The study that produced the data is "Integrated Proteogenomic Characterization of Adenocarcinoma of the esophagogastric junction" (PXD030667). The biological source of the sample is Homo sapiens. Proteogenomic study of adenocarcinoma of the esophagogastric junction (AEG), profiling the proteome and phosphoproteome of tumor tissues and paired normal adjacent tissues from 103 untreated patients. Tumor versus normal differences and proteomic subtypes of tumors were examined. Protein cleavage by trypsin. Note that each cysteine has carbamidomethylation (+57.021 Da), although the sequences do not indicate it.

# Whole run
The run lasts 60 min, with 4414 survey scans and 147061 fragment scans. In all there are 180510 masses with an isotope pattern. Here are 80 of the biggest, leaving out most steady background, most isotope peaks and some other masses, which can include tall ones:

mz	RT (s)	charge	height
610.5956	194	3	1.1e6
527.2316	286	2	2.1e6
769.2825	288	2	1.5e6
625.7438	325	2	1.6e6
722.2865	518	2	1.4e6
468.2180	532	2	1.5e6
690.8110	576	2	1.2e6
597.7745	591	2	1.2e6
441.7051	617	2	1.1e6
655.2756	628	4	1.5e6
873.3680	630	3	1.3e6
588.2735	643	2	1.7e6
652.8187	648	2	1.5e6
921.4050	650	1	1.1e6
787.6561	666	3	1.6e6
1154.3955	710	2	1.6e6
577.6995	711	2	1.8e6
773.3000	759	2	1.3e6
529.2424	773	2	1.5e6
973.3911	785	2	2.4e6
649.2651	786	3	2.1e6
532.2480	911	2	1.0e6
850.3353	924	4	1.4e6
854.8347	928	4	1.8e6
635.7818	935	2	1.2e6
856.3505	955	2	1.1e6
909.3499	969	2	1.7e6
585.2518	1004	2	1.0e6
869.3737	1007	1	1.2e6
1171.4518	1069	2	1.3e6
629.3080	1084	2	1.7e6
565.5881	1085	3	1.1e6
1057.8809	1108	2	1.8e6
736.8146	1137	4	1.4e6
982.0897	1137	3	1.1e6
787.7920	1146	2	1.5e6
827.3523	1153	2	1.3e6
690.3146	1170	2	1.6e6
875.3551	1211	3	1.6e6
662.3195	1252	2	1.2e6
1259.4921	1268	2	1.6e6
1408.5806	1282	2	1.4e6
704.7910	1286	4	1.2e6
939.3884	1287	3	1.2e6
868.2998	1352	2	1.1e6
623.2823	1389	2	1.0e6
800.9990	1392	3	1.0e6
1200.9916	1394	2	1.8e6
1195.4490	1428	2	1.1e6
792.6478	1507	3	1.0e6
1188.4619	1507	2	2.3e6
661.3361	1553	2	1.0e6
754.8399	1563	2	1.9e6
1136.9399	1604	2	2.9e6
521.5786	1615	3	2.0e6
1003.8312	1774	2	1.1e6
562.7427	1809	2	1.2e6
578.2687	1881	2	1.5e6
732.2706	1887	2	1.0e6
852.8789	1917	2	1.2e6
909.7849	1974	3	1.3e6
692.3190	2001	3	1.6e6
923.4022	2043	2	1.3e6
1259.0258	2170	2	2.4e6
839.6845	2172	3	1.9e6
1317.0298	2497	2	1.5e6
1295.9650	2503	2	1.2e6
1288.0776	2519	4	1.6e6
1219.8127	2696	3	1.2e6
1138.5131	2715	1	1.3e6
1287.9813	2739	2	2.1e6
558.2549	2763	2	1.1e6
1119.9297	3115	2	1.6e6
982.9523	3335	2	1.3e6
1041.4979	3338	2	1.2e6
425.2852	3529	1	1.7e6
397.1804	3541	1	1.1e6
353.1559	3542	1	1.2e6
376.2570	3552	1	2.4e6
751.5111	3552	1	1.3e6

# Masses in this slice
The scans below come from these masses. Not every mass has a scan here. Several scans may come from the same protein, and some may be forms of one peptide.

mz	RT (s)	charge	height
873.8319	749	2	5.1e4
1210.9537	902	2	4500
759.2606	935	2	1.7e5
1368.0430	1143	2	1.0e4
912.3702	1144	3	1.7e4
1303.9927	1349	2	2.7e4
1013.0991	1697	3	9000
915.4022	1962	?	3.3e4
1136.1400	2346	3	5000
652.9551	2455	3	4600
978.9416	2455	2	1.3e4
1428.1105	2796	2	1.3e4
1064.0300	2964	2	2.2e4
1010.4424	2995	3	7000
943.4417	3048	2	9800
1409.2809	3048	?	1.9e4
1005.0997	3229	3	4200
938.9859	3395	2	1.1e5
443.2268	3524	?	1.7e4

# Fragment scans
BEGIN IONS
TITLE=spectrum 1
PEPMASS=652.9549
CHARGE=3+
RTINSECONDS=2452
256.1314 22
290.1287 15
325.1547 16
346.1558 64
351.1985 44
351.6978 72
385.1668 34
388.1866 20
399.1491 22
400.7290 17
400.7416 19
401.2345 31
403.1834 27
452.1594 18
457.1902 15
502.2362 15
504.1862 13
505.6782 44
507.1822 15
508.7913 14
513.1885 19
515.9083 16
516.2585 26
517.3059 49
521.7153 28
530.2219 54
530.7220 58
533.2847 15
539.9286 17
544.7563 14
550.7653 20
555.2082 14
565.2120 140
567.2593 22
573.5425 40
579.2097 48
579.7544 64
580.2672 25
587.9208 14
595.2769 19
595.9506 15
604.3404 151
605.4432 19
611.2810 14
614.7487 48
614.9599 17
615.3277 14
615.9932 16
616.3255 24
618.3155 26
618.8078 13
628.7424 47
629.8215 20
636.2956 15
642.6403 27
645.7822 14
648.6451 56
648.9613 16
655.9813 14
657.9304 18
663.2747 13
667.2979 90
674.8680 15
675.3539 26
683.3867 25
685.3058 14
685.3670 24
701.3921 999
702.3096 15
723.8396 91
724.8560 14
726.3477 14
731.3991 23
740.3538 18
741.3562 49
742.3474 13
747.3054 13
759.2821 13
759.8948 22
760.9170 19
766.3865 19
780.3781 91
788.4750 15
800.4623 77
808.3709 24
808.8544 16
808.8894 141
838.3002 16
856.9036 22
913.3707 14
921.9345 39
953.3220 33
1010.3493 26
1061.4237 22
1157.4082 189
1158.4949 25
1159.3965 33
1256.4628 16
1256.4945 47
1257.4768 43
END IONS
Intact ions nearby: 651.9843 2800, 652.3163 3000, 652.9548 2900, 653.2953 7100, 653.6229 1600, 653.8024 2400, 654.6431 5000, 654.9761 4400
Likeliest peptide: SDKGS(+79.97)PGEDGFVPSALGTR
Assignment confidence: very likely
Runners-up: S(+79.97)DKGSPGEDGFVPSALGTR [long shot]
The site of the modification is ambiguous.
From: EEF1A lysine methyltransferase 2 (EEF1AKMT2, Q5JPI9)
Ions assigned, taking the likeliest candidate:
- 351.1985: y7^2+
- 388.1866: b4
- 399.1491: int. PGED
- 400.7290: y8^2+
- 505.6782: b10^2+
- 517.3059: y5
- 530.2219: b11-H3PO4^2+
- 530.7220: b11-H3PO4^2+ isotope
- 579.2097: b11^2+
- 579.7544: b12-H3PO4^2+
- 604.3404: y6
- 611.2810: b7-H3PO4
- 628.7424: b12^2+
- 683.3867: y7-H2O
- 701.3921: y7
- 747.3054: b15-H2O^2+
- 800.4623: y8
- 838.3002: b8
- 953.3220: b9
- 1010.3493: b10
- 1157.4082: b11
- 1158.4949: b12-H3PO4
- 1256.4945: b12

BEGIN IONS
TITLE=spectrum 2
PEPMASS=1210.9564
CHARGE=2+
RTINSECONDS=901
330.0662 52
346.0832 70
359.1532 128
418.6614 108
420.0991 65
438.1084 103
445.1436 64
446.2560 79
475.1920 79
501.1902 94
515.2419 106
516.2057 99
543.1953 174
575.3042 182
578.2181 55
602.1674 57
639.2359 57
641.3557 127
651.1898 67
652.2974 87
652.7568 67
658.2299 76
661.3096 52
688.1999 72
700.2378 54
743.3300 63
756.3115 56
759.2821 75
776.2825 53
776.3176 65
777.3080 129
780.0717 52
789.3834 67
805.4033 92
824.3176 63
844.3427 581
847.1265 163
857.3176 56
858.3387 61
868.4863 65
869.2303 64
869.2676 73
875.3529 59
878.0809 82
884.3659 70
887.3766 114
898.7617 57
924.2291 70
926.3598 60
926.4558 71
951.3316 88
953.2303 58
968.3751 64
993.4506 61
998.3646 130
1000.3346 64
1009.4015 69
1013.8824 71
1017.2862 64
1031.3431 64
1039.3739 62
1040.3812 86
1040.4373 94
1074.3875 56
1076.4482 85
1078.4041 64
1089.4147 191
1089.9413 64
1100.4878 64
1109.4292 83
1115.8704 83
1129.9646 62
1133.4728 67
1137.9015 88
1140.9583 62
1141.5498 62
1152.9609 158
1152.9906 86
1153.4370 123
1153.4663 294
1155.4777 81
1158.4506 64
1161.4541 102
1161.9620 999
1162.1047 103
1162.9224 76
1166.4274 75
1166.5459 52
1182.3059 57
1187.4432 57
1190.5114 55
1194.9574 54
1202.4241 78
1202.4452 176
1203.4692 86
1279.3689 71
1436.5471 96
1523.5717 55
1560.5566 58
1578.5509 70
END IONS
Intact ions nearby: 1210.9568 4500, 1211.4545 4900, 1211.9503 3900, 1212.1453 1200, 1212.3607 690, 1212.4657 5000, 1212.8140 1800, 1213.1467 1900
Likeliest peptide: DEQTSNTKGDDDEES(+79.97)DEEAVK
Assignment confidence: likely
From: U4/U6 small nuclear ribonucleoprotein Prp3 (PRPF3, O43395), if the peptide is right
Ions assigned:
- 359.1532: int. EQT
- 446.2560: y4
- 543.1953: b5-H2O
- 575.3042: y5
- 658.2299: b6-NH3
- 759.2821: b7-NH3
- 776.3176: b7
- 857.3176: y7
- 887.3766: b8-NH3
- 968.3751: y8-H2O
- 1039.3739: b19-H3PO4^2+
- 1076.4482: b10
- 1137.9015: b20^2+
- 1153.4370: y20^2+
- 1161.9620: p-H3PO4^2+
- 1202.4452: p-NH3^2+

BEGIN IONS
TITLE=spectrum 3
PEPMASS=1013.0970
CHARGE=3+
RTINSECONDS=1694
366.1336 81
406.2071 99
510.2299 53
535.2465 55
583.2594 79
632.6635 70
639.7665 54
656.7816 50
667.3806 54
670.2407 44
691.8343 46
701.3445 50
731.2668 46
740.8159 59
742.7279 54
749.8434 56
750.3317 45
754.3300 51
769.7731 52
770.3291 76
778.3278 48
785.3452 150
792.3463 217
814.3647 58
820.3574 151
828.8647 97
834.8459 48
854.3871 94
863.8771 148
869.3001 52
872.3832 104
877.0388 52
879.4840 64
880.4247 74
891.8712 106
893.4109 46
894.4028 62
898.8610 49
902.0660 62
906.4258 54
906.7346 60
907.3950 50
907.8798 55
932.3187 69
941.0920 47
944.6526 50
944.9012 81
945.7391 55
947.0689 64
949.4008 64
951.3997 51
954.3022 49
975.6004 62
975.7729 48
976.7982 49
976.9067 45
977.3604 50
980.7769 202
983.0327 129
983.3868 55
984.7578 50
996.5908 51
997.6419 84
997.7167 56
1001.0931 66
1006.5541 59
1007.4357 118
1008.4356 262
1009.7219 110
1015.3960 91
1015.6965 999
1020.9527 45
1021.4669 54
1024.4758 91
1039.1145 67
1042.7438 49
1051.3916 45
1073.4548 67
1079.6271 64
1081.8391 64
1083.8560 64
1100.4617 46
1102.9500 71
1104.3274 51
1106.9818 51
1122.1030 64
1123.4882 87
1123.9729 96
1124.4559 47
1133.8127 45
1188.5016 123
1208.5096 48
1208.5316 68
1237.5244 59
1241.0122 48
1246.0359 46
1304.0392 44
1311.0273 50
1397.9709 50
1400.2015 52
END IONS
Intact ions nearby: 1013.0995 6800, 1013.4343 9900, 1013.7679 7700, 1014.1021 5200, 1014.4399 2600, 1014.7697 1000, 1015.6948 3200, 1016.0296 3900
Likeliest peptide: TTPDHAPLS(+79.97)PQSSVASSGSEQTEEQGSSR
Assignment confidence: toss-up
Runners-up: T(+79.97)TPDHAPLSPQSSVASSGSEQTEEQGSSR [long shot]; TT(+79.97)PDHAPLSPQSSVASSGSEQTEEQGSSR [long shot]
The site of the modification is ambiguous.
From: Protein Smaug homolog 2 (SAMD4B, Q5PRF9), if the peptide is right
Ions assigned, taking the likeliest candidate:
- 406.2071: y4
- 656.7816: b12^2+
- 740.8159: b14-H2O^2+
- 749.8434: b14^2+
- 770.3291: y15^2+
- 785.3452: b15^2+
- 792.3463: y7
- 820.3574: b16-NH3^2+
- 828.8647: b16^2+
- 854.3871: y17-H2O^2+
- 863.8771: b17-NH3^2+
- 872.3832: b17^2+
- 891.8712: b18-H2O^2+
- 893.4109: y8
- 945.7391: y27^3+
- 1007.4357: p-NH3^3+
- 1021.4669: y9
- 1102.9500: y21^2+
- 1123.4882: b22^2+
- 1208.5096: b11-NH3
- 1237.5244: y11

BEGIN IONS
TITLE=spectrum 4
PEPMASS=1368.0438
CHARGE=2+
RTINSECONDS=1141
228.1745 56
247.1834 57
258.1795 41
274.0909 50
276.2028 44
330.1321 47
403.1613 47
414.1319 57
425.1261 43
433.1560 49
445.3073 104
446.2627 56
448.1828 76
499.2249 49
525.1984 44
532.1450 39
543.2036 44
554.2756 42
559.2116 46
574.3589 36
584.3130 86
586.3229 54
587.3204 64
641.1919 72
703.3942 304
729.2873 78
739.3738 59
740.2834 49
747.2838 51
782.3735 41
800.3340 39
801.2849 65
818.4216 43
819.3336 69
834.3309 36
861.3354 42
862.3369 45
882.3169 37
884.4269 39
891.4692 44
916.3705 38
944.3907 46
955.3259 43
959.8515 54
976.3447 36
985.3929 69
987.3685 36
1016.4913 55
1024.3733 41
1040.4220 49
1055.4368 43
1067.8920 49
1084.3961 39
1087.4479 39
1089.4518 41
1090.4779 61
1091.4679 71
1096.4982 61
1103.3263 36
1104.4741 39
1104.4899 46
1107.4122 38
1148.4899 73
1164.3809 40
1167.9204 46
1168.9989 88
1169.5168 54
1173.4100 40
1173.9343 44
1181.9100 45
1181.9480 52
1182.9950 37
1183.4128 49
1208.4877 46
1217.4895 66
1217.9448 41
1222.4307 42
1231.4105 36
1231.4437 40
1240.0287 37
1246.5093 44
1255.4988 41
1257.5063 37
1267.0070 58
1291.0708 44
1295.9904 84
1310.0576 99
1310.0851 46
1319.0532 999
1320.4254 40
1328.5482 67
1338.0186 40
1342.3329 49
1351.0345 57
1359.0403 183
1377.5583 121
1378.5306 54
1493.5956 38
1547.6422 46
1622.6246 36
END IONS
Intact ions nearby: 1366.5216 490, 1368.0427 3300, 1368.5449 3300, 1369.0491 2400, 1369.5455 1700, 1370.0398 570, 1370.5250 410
Likeliest peptide: WDEQTSNTKGDDDEES(+79.97)DEEAVKK
Assignment confidence: near certain
From: U4/U6 small nuclear ribonucleoprotein Prp3 (PRPF3, O43395)
Ions assigned:
- 258.1795: y2-NH3
- 403.1613: a3
- 445.3073: y4
- 559.2116: b4
- 574.3589: y5
- 703.3942: y6
- 729.2873: b6-H2O
- 747.2838: b6
- 818.4216: y7
- 861.3354: b7
- 862.3369: b7 isotope
- 1016.4913: y9-H3PO4
- 1090.4779: b9
- 1181.9480: b21-H3PO4^2+
- 1208.4877: y21-H2O^2+
- 1217.4895: y21^2+
- 1222.4307: b21-NH3^2+
- 1319.0532: p-H3PO4^2+
- 1359.0403: p-H2O^2+
- 1377.5583: b12
- 1547.6422: y14-H3PO4

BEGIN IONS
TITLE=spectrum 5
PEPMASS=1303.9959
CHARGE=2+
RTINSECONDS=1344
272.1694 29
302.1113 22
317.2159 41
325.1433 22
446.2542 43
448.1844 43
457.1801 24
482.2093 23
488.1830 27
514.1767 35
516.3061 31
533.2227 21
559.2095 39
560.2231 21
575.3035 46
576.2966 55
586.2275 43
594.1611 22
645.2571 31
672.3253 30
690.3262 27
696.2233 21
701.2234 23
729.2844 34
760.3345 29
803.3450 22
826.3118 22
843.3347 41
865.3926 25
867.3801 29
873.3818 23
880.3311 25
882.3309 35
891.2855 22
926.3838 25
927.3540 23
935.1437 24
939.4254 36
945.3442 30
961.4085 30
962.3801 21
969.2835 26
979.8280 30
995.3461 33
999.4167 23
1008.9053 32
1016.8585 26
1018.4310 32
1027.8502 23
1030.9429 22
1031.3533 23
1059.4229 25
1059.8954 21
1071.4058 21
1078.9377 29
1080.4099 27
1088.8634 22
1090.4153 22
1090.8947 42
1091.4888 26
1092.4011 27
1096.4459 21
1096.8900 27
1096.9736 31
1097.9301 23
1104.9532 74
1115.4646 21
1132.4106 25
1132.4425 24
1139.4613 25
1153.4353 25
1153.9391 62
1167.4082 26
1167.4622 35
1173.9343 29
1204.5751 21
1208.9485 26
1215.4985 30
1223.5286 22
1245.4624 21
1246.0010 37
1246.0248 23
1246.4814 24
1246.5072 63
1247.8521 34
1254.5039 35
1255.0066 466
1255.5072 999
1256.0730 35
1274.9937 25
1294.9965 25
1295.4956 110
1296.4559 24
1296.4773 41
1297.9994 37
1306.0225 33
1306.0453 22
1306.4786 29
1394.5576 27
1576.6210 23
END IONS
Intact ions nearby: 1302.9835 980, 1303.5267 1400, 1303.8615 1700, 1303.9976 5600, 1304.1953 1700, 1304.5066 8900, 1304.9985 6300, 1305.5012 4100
Against scan 4, the neutral mass is about 128.10 Da lighter. Shared peaks include that scan's b4. Shifted by that mass: that scan's b9 to 962.3801 (b8 here), y4 to 317.2159 (y3 here), y5 to 446.2542 (y4 here), y6 to 575.3035 (y5 here), y7 to 690.3262 (y6 here).
Likeliest peptide: WDEQTSNTKGDDDEES(+79.97)DEEAVK
Assignment confidence: very likely
From: U4/U6 small nuclear ribonucleoprotein Prp3 (PRPF3, O43395)
Ions assigned:
- 302.1113: b2
- 317.2159: y3
- 446.2542: y4
- 559.2095: b4
- 575.3035: y5
- 690.3262: y6
- 729.2844: b6-H2O
- 945.3442: b8-NH3
- 962.3801: b8
- 1080.4099: y19-NH3^2+
- 1096.8900: b19-H3PO4^2+
- 1132.4106: b20-H3PO4^2+
- 1132.4425: y10-H3PO4
- 1153.4353: y20^2+
- 1153.9391: y20^2+ isotope
- 1255.0066: p-H3PO4^2+
- 1255.5072: p-H3PO4^2+ isotope
- 1294.9965: p-H2O^2+

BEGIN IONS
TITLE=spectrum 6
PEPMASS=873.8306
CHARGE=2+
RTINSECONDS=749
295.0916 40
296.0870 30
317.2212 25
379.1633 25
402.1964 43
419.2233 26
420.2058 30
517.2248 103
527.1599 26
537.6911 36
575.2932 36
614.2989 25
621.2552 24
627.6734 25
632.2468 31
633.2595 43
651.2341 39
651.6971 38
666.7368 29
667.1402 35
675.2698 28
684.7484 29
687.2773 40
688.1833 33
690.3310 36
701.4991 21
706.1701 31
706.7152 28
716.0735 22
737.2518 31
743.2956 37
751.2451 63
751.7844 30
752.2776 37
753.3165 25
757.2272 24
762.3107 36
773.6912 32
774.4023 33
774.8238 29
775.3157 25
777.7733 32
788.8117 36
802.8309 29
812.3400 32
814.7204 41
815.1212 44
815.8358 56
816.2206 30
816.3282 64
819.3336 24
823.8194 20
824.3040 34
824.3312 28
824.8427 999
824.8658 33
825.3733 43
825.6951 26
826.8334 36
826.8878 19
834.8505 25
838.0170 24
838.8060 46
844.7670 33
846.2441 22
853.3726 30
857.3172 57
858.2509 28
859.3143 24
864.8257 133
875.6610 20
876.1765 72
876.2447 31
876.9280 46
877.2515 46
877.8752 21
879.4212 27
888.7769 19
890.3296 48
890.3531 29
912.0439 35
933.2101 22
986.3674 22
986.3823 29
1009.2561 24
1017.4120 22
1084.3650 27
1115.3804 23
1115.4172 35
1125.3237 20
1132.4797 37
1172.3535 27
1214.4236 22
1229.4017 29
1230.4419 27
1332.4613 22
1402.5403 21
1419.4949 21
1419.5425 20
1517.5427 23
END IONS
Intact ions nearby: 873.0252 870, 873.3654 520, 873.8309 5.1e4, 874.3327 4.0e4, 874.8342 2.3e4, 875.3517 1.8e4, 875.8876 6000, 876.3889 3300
Compared with scan 5, the neutral mass is about 860.33 Da lighter. Shared peaks include that scan's y3, y5 and y6.
Likeliest peptide: TKGDDDEES(+79.97)DEEAVK
Assignment confidence: near certain
From: U4/U6 small nuclear ribonucleoprotein Prp3 (PRPF3, O43395)
Ions assigned:
- 317.2212: y3
- 402.1964: b4
- 517.2248: b5
- 537.6911: b10-H3PO4^2+
- 575.2932: y5
- 632.2468: b6
- 666.7368: b12-H3PO4^2+
- 690.3310: y6
- 706.7152: b12-H2O^2+
- 743.2956: b7-H2O
- 751.2451: b13^2+
- 751.7844: b14-H3PO4^2+
- 824.8427: p-H3PO4^2+
- 857.3172: y7
- 864.8257: p-H2O^2+
- 890.3296: b8
- 986.3674: y8
- 1115.4172: y9
- 1132.4797: y10-H3PO4
- 1172.3535: b10
- 1230.4419: y10
- 1332.4613: b12-H3PO4
- 1419.5425: y13-H3PO4
- 1517.5427: y13

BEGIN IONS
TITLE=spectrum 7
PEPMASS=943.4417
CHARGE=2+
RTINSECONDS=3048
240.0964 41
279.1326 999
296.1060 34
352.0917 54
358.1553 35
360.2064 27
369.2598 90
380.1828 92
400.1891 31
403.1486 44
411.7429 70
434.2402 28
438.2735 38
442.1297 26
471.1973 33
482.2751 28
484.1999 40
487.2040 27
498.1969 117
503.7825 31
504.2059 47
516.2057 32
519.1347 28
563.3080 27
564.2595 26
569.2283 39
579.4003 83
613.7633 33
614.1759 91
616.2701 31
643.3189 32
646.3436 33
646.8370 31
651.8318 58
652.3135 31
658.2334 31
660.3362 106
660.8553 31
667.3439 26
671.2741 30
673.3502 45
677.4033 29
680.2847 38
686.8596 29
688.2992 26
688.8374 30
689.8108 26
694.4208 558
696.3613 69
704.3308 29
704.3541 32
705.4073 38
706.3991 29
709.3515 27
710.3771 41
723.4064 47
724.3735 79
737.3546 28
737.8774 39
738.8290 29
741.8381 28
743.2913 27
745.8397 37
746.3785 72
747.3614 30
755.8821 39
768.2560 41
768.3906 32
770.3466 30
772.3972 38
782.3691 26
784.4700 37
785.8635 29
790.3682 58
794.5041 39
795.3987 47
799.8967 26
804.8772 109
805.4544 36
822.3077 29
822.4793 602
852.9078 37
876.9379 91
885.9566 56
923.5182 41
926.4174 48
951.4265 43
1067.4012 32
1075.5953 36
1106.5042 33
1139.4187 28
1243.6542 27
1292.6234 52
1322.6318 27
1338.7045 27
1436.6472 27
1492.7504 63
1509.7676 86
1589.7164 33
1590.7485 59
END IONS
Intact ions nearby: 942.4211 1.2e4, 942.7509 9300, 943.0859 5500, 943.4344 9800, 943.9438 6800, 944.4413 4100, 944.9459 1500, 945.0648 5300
Likeliest peptide: VIRPLDQPSS(+79.97)FDATPY
Assignment confidence: toss-up
Runners-up: VIRPLDQPS(+79.97)SFDATPY [long shot]; VIRPLDQPSSFDAT(+79.97)PY [long shot]
The site of the modification is ambiguous.
From: Cullin-associated NEDD8-dissociated protein 1 (CAND1, Q86VP6)
Ions assigned, taking the likeliest candidate:
- 279.1326: y2
- 352.0917: int. PSS(+79.97)
- 369.2598: b3
- 380.1828: y3
- 503.7825: b9^2+
- 579.4003: b5
- 652.3135: b11-NH3^2+
- 677.4033: b6-NH3
- 694.4208: b6
- 805.4544: b7-NH3
- 822.4793: b7
- 852.9078: b15^2+
- 1075.5953: b10-H3PO4
- 1509.7676: b14-H3PO4
- 1589.7164: b14-H2O
- 1590.7485: b14-NH3

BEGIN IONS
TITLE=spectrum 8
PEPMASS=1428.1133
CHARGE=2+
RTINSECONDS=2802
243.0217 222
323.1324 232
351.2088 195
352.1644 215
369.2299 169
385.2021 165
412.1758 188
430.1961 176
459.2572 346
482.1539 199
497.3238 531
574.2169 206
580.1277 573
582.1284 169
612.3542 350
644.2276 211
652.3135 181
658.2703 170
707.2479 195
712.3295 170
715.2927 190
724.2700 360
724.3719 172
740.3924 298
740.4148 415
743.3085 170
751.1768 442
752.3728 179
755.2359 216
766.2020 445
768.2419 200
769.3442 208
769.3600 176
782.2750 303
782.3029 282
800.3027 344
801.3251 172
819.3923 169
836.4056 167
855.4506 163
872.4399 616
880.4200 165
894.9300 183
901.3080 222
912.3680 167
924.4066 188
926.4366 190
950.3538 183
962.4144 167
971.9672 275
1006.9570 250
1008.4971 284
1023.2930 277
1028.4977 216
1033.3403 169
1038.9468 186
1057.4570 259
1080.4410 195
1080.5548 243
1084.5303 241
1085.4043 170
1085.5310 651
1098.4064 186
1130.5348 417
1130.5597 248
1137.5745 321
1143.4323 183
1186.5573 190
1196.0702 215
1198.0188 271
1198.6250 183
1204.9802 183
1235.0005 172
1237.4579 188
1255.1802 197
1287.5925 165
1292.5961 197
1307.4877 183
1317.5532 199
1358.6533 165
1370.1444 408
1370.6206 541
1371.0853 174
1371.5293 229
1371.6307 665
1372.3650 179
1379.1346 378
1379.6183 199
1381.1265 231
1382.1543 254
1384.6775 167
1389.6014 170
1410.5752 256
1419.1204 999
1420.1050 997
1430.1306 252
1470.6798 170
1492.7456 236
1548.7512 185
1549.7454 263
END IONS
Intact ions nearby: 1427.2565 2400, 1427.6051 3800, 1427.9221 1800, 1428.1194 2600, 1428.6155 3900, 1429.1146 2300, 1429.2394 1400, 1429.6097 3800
Likeliest peptide: QGS(+79.97)DEWGGPAELGPGEAGPGWQDKPPR
Assignment confidence: very likely
From: Protein Smaug homolog 2 (SAMD4B, Q5PRF9)
Ions assigned:
- 497.3238: y4
- 580.1277: b5-NH3
- 766.2020: b6-NH3
- 1008.4971: y20^2+
- 1028.4977: y21-NH3^2+
- 1080.5548: y9
- 1137.5745: y10
- 1235.0005: b24-H2O^2+
- 1307.4877: b12
- 1379.1346: p-H3PO4^2+
- 1419.1204: p-H2O^2+
- 1548.7512: y15
- 1549.7454: y15 isotope

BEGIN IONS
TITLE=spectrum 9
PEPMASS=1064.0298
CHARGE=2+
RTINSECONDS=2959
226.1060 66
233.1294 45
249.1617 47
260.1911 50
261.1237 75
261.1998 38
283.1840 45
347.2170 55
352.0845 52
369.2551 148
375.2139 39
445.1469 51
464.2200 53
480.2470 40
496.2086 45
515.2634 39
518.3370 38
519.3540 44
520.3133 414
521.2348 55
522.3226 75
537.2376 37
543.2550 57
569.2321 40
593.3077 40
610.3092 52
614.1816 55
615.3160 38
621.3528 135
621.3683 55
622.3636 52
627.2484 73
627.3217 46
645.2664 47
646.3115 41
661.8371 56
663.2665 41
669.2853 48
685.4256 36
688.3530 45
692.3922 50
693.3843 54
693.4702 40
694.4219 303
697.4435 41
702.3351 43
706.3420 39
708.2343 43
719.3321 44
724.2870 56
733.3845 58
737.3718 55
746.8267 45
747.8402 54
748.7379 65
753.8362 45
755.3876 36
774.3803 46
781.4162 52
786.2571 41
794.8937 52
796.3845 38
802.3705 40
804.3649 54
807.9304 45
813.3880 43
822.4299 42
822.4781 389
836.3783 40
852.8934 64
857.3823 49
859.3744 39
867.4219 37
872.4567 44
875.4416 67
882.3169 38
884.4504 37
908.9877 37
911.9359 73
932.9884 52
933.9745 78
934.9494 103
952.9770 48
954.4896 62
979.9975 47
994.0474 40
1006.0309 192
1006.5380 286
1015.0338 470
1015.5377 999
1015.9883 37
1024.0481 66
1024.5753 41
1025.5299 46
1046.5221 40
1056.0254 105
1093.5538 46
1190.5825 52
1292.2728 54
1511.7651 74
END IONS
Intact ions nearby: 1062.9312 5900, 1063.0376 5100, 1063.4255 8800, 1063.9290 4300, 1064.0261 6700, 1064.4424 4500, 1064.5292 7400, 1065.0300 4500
Likeliest peptide: VIRPLDQPS(+79.97)SFDATPYIK
Assignment confidence: toss-up
Runners-up: VIRPLDQPSS(+79.97)FDATPYIK [long shot]
The site of the modification is ambiguous.
From: Cullin-associated NEDD8-dissociated protein 1 (CAND1, Q86VP6)
Ions assigned, taking the likeliest candidate:
- 260.1911: y2
- 369.2551: b3
- 520.3133: y4
- 614.1816: int. PS(+79.97)SFD
- 621.3683: y5
- 692.3922: y6
- 694.4219: b6
- 753.8362: b13^2+
- 755.3876: b14-H3PO4^2+
- 804.3649: b14^2+
- 822.4781: b7
- 852.8934: b15^2+
- 954.4896: y8
- 1015.0338: p-H3PO4^2+
- 1015.5377: p-H3PO4^2+ isotope

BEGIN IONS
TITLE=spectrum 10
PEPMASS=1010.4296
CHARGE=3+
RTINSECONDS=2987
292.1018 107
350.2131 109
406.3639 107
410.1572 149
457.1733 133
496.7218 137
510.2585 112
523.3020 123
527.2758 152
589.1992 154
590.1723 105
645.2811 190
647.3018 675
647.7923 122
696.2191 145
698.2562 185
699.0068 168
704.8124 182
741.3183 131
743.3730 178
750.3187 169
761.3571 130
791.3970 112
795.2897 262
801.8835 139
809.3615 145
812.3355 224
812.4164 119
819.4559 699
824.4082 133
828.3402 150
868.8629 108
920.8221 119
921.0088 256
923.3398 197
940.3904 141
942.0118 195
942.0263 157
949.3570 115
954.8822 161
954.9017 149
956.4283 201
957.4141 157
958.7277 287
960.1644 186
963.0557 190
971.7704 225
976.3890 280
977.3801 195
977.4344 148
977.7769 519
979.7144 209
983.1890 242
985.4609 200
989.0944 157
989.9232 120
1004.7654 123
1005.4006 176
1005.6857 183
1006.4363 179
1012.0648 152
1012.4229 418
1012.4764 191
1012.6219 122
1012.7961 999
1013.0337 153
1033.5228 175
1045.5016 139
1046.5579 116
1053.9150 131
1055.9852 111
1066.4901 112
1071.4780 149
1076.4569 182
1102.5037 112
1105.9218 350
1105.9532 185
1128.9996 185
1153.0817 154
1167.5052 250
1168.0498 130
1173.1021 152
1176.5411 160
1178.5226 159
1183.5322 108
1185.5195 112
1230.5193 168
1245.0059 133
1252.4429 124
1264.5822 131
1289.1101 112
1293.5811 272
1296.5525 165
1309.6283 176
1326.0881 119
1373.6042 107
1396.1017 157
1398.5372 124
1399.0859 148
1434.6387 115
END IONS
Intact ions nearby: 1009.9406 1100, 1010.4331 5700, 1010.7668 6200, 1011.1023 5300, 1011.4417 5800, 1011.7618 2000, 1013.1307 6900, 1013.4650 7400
Likeliest peptide: VGHM(+15.99)S(+79.97)SVELDDELLDPDM(+15.99)DPPHPFPK
Assignment confidence: toss-up
Runners-up: VGHM(+15.99)SS(+79.97)VELDDELLDPDM(+15.99)DPPHPFPK [long shot]
The site of the modification is ambiguous.
From: H(+)/Cl(-) exchange transporter 7 (CLCN7, P51798)
Ions assigned, taking the likeliest candidate:
- 457.1733: int. M(+15.99)DPP
- 590.1723: b5-H2O
- 647.3018: y11^2+
- 698.2562: b12^2+
- 704.8124: y12^2+
- 761.3571: y13^2+
- 819.4559: y7
- 868.8629: b15^2+
- 923.3398: b8
- 977.7769: p-H3PO4^3+
- 1004.7654: p-NH3^3+
- 1105.9218: b19^2+
- 1168.0498: y20^2+
- 1178.5226: y10-H2O
- 1293.5811: y11

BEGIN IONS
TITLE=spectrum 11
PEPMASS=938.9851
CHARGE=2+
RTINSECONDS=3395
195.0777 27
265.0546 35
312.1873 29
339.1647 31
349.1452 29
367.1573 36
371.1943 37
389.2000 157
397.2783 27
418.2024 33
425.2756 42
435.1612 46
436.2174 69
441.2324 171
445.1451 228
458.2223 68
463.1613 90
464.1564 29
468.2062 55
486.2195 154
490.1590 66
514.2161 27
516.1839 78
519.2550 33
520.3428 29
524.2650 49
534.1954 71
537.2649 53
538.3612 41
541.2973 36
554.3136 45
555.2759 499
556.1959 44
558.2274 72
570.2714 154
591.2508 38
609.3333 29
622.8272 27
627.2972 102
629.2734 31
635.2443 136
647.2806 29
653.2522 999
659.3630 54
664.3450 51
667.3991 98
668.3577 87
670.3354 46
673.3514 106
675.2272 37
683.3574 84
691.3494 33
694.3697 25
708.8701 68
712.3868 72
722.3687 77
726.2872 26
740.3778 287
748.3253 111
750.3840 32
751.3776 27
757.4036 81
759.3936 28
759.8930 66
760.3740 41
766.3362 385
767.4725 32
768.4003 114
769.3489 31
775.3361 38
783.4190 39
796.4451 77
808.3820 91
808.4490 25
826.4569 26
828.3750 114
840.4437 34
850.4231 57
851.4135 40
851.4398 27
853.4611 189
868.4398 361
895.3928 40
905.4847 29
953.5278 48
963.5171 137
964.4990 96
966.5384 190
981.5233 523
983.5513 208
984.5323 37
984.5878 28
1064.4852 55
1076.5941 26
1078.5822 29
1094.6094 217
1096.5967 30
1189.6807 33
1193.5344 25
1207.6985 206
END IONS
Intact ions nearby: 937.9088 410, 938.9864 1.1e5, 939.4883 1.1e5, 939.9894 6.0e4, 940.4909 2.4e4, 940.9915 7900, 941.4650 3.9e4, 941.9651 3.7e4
Likeliest peptide: no reliable match

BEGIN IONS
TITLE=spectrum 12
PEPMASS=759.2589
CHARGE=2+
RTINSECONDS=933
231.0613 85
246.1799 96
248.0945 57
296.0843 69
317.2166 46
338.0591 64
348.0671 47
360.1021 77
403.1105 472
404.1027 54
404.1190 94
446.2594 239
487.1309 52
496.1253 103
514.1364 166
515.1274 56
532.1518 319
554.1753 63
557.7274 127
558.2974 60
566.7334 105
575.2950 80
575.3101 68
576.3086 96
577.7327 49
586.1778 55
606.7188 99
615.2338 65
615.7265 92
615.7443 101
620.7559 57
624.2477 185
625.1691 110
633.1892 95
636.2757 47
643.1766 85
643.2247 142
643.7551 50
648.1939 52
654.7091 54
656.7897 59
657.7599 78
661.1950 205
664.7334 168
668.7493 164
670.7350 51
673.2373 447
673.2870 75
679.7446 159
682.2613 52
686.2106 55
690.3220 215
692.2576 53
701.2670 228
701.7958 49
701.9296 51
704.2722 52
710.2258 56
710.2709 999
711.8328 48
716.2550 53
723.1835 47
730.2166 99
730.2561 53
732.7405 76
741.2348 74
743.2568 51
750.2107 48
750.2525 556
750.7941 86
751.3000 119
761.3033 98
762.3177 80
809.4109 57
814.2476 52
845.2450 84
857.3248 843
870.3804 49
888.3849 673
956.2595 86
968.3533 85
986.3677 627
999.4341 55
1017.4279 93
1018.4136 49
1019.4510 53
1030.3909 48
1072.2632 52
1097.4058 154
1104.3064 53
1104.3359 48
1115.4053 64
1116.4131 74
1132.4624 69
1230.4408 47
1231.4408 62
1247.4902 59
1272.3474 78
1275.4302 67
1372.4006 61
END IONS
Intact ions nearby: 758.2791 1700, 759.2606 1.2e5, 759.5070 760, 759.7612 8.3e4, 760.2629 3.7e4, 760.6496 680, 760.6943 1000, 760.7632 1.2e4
Relative to scan 6, the neutral mass is about 229.14 Da lighter. Shared peaks include scan 6's y3, y6, y7, y8, y9 and y10. Shifted by that mass: scan 6's b6 to 403.1105 (b4 here), b8 to 661.1950 (b6 here).
Likeliest peptide: GDDDEES(+79.97)DEEAVK
Assignment confidence: near certain
From: U4/U6 small nuclear ribonucleoprotein Prp3 (PRPF3, O43395)
Ions assigned:
- 231.0613: int. DD
- 246.1799: y2
- 317.2166: y3
- 360.1021: int. DDE
- 403.1105: b4
- 446.2594: y4
- 514.1364: b5-H2O
- 532.1518: b5
- 566.7334: y10-H3PO4^2+
- 575.3101: y5
- 606.7188: y10-H2O^2+
- 615.7265: y10^2+
- 624.2477: y11-H3PO4^2+
- 643.1766: b6-H2O
- 661.1950: b6
- 664.7334: y11-NH3^2+
- 673.2373: y11^2+
- 690.3220: y6
- 710.2709: p-H3PO4^2+
- 730.2166: b7-H3PO4
- 750.2525: p-H2O^2+
- 845.2450: b8-H3PO4
- 857.3248: y7
- 888.3849: y8-H3PO4
- 968.3533: y8-H2O
- 986.3677: y8
- 1017.4279: y9-H3PO4
- 1072.2632: b9
- 1097.4058: y9-H2O
- 1115.4053: y9
- 1116.4131: y9 isotope
- 1132.4624: y10-H3PO4
- 1230.4408: y10
- 1231.4408: y10 isotope
- 1247.4902: y11-H3PO4
- 1272.3474: b11

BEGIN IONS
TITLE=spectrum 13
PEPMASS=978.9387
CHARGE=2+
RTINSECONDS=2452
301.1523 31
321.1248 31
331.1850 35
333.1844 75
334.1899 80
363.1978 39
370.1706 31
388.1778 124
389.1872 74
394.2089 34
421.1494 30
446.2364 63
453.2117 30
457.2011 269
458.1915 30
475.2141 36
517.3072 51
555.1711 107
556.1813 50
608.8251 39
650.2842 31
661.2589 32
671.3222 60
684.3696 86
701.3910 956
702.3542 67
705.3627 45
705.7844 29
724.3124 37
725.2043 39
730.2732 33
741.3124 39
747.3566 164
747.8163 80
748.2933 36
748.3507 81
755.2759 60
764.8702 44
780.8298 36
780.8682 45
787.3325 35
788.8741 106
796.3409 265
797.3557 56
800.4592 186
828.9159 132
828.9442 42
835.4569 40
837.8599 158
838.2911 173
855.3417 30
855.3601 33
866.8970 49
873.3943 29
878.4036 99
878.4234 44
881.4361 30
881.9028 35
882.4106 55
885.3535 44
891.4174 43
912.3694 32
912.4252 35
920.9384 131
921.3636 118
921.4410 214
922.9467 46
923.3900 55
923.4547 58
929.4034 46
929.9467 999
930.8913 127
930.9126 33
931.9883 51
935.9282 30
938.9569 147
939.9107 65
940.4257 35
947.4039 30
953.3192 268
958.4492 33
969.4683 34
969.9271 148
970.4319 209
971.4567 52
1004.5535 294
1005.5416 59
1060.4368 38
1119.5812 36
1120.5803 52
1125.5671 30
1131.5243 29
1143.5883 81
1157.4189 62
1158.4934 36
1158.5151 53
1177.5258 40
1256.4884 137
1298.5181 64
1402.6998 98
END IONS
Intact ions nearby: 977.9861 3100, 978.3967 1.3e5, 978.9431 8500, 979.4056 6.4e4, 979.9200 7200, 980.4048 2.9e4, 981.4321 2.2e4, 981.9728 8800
Same neutral mass as scan 1, in a different charge state and at about the same time. Shared peaks include that scan's b4, b8, b9, b11, b12, y5, y7 and y8.
Likeliest peptide: SDKGS(+79.97)PGEDGFVPSALGTR
Assignment confidence: near certain
From: EEF1A lysine methyltransferase 2 (EEF1AKMT2, Q5JPI9)
Ions assigned:
- 333.1844: y3
- 370.1706: b4-H2O
- 388.1778: b4
- 457.2011: b5-H3PO4
- 517.3072: y5
- 555.1711: b5
- 684.3696: y7-NH3
- 701.3910: y7
- 764.8702: y16-H3PO4^2+
- 800.4592: y8
- 828.9159: y17-H3PO4^2+
- 838.2911: b8
- 855.3417: b9-H3PO4
- 912.3694: b10-H3PO4
- 929.9467: p-H3PO4^2+
- 953.3192: b9
- 969.9271: p-H2O^2+
- 970.4319: p-NH3^2+
- 1004.5535: y10
- 1119.5812: y11
- 1157.4189: b11
- 1158.5151: b12-H3PO4
- 1256.4884: b12
- 1402.6998: y14

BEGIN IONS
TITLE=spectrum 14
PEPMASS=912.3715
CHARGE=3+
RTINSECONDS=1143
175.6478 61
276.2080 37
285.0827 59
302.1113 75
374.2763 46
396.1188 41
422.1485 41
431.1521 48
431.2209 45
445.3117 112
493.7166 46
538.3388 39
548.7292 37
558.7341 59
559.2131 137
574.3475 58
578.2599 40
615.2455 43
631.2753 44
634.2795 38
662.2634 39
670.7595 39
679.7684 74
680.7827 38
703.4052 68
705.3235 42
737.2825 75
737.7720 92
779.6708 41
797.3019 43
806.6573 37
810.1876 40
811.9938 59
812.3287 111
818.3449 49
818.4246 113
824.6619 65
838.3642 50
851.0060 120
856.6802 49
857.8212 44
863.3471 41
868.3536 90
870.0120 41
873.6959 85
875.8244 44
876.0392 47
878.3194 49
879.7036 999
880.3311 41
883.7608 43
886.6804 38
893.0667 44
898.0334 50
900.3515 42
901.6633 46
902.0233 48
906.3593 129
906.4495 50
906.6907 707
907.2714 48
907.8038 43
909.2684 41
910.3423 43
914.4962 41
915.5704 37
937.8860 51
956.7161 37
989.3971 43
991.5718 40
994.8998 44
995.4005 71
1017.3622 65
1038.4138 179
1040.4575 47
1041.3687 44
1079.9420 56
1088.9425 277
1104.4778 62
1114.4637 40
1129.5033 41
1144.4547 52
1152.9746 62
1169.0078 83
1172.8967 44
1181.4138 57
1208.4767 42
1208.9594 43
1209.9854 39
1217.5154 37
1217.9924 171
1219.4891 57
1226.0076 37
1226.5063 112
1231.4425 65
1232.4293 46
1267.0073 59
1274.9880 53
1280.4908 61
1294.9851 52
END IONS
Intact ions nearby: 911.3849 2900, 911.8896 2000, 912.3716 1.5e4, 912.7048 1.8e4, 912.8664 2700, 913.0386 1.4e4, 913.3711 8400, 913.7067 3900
The same neutral mass as scan 4, in a different charge state and at about the same time. Recurring here: that scan's b4, y4, y5, y6 and y7.
Likeliest peptide: WDEQTSNTKGDDDEES(+79.97)DEEAVKK
Assignment confidence: near certain
From: U4/U6 small nuclear ribonucleoprotein Prp3 (PRPF3, O43395)
Ions assigned:
- 302.1113: b2
- 374.2763: y3
- 431.1521: b3
- 431.2209: int. SNTK
- 445.3117: y4
- 548.7292: y9-H2O^2+
- 559.2131: b4
- 574.3475: y5
- 670.7595: y11-H2O^2+
- 679.7684: y11^2+
- 703.4052: y6
- 737.2825: y12^2+
- 811.9938: y21^3+
- 812.3287: y21^3+ isotope
- 818.4246: y7
- 838.3642: y15-H3PO4^2+
- 875.8244: b15^2+
- 879.7036: p-H3PO4^3+
- 906.3593: p-H2O^3+
- 906.6907: p-NH3^3+
- 910.3423: b16-H3PO4^2+
- 937.8860: y16^2+
- 994.8998: y17^2+
- 995.4005: y17^2+ isotope
- 1038.4138: y18^2+
- 1079.9420: y19-H2O^2+
- 1088.9425: y19^2+
- 1114.4637: y9
- 1129.5033: b10-H2O
- 1144.4547: y20-NH3^2+
- 1152.9746: y20^2+
- 1172.8967: b20-NH3^2+
- 1181.4138: b20^2+
- 1208.4767: y21-H2O^2+
- 1208.9594: y21-NH3^2+
- 1226.0076: y22-H3PO4^2+
- 1274.9880: y22^2+
- 1294.9851: b22^2+

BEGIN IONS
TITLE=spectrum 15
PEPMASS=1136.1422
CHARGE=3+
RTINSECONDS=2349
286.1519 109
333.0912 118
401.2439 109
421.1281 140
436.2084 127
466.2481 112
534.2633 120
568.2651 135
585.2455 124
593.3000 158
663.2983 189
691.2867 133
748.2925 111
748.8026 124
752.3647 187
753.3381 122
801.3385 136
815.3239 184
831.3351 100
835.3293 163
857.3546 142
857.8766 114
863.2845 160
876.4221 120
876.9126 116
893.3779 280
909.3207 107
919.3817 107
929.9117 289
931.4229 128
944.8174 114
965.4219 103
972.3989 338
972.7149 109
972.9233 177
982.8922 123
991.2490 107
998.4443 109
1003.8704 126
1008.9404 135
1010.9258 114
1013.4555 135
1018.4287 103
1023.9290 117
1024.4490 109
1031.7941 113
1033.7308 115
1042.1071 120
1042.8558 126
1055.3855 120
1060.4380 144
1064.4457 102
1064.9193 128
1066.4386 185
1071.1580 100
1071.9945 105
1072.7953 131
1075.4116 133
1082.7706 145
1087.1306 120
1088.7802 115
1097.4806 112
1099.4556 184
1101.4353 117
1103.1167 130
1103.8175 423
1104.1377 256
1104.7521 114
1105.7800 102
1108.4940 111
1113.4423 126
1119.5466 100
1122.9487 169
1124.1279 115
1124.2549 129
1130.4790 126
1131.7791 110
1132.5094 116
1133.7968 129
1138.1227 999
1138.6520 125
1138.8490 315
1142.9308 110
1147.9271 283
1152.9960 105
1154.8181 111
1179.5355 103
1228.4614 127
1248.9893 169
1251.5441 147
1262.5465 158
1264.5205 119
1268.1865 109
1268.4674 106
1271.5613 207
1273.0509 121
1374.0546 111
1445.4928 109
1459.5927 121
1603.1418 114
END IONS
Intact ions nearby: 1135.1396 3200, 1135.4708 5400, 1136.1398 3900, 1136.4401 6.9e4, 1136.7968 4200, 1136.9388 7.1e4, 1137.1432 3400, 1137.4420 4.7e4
Likeliest peptide: AAFTTPDHAPLS(+79.97)PQSSVASSGS(+79.97)EQTEEQGSSR
Assignment confidence: long shot
Runners-up: AAFTTPDHAPLS(+79.97)PQSSVAS(+79.97)SGSEQTEEQGSSR [long shot]; AAFTTPDHAPLS(+79.97)PQSSVASS(+79.97)GSEQTEEQGSSR [long shot]; AAFTT(+79.97)PDHAPLSPQSSVASSGS(+79.97)EQTEEQGSSR [long shot]
The site of the modification is ambiguous.
From: Protein Smaug homolog 2 (SAMD4B, Q5PRF9), if the peptide is right
Ions assigned, taking the likeliest candidate:
- 534.2633: y5
- 663.2983: y6
- 752.3647: b15-H3PO4^2+
- 801.3385: b15^2+
- 893.3779: y8
- 929.9117: b18^2+
- 1010.9258: y19^2+
- 1088.7802: y30^3+
- 1130.4790: p-NH3^3+
- 1142.9308: y21^2+
- 1248.9893: b24-NH3^2+
- 1271.5613: b12-H2O
- 1459.5927: y28-H3PO4^2+

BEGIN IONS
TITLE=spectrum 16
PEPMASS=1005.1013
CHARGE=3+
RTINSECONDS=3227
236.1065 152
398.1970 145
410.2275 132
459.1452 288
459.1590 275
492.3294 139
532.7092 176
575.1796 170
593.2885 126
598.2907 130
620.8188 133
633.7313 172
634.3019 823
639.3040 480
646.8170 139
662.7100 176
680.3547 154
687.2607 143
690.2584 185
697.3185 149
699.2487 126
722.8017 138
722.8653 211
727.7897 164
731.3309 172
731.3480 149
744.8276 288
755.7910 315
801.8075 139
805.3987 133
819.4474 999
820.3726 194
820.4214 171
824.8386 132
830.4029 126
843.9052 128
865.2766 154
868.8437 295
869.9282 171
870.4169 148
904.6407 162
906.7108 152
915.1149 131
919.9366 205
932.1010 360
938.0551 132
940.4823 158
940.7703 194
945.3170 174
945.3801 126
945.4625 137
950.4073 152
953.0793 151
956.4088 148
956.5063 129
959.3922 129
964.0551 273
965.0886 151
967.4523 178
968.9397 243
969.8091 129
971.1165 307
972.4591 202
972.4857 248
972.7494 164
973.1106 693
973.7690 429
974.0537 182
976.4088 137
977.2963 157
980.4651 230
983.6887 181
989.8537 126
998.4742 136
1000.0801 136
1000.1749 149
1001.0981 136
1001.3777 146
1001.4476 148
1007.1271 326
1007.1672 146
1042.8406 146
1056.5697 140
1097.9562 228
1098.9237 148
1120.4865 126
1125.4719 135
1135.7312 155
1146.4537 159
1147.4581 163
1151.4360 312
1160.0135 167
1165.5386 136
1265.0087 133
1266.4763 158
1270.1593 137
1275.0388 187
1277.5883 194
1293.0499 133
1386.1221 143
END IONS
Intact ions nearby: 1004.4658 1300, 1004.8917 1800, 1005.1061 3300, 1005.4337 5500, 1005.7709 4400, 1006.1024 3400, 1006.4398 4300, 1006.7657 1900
Likeliest peptide: VGHM(+15.99)S(+79.97)SVELDDELLDPDMDPPHPFPK
Assignment confidence: long shot
Runners-up: VGHM(+15.99)SS(+79.97)VELDDELLDPDMDPPHPFPK [long shot]
The site of the modification is ambiguous.
From: H(+)/Cl(-) exchange transporter 7 (CLCN7, P51798), if the peptide is right
Ions assigned, taking the likeliest candidate:
- 410.2275: y7^2+
- 633.7313: b11^2+
- 639.3040: y11^2+
- 819.4474: y7
- 868.8437: b15^2+
- 972.4591: p-H3PO4^3+
- 1146.4537: b20^2+
- 1151.4360: b10
- 1266.4763: b11
- 1277.5883: y11

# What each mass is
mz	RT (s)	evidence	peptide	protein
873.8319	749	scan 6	TKGDDDEES(+79.97)DEEAVK	PRPF3
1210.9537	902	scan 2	DEQTSNTKGDDDEES(+79.97)DEEAVK (uncertain)	PRPF3, if the peptide is right
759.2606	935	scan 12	GDDDEES(+79.97)DEEAVK	PRPF3
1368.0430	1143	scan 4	WDEQTSNTKGDDDEES(+79.97)DEEAVKK	PRPF3
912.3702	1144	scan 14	WDEQTSNTKGDDDEES(+79.97)DEEAVKK	PRPF3
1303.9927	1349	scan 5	WDEQTSNTKGDDDEES(+79.97)DEEAVK	PRPF3
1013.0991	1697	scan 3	TTPDHAPLS(+79.97)PQSSVASSGSEQTEEQGSSR (only a guess)	SAMD4B, if the peptide is right
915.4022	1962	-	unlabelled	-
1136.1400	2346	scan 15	AAFTTPDHAPLS(+79.97)PQSSVASSGS(+79.97)EQTEEQGSSR (only a guess)	SAMD4B, if the peptide is right
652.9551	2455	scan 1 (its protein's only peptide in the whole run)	SDKGS(+79.97)PGEDGFVPSALGTR (site uncertain)	EEF1AKMT2 (rests on one peptide)
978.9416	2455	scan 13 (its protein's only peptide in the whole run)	SDKGS(+79.97)PGEDGFVPSALGTR	EEF1AKMT2 (rests on one peptide)
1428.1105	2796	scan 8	QGS(+79.97)DEWGGPAELGPGEAGPGWQDKPPR	SAMD4B
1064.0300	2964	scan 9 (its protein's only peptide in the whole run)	VIRPLDQPS(+79.97)SFDATPYIK (site uncertain)	CAND1 (rests on one peptide)
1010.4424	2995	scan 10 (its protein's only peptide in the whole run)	VGHM(+15.99)S(+79.97)SVELDDELLDPDM(+15.99)DPPHPFPK (site uncertain)	CLCN7 (rests on one peptide)
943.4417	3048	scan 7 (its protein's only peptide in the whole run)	VIRPLDQPSS(+79.97)FDATPY (site uncertain)	CAND1 (rests on one peptide)
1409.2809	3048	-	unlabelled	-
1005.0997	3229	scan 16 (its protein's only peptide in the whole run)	VGHM(+15.99)S(+79.97)SVELDDELLDPDMDPPHPFPK (only a guess)	CLCN7, if the peptide is right (rests on one peptide)
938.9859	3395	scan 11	unlabelled	-
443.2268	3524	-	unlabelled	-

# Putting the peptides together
- Scans 4, 5, 6, 12 and 14: 4 peptides of U4/U6 small nuclear ribonucleoprotein Prp3 (PRPF3, O43395). These scans cover residues 604-626 of its 683 residues. Scan 2 may belong here too.
- Scans 7 and 9: 2 peptides of Cullin-associated NEDD8-dissociated protein 1 (CAND1, Q86VP6). These scans cover residues 549-566 of its 1230 residues.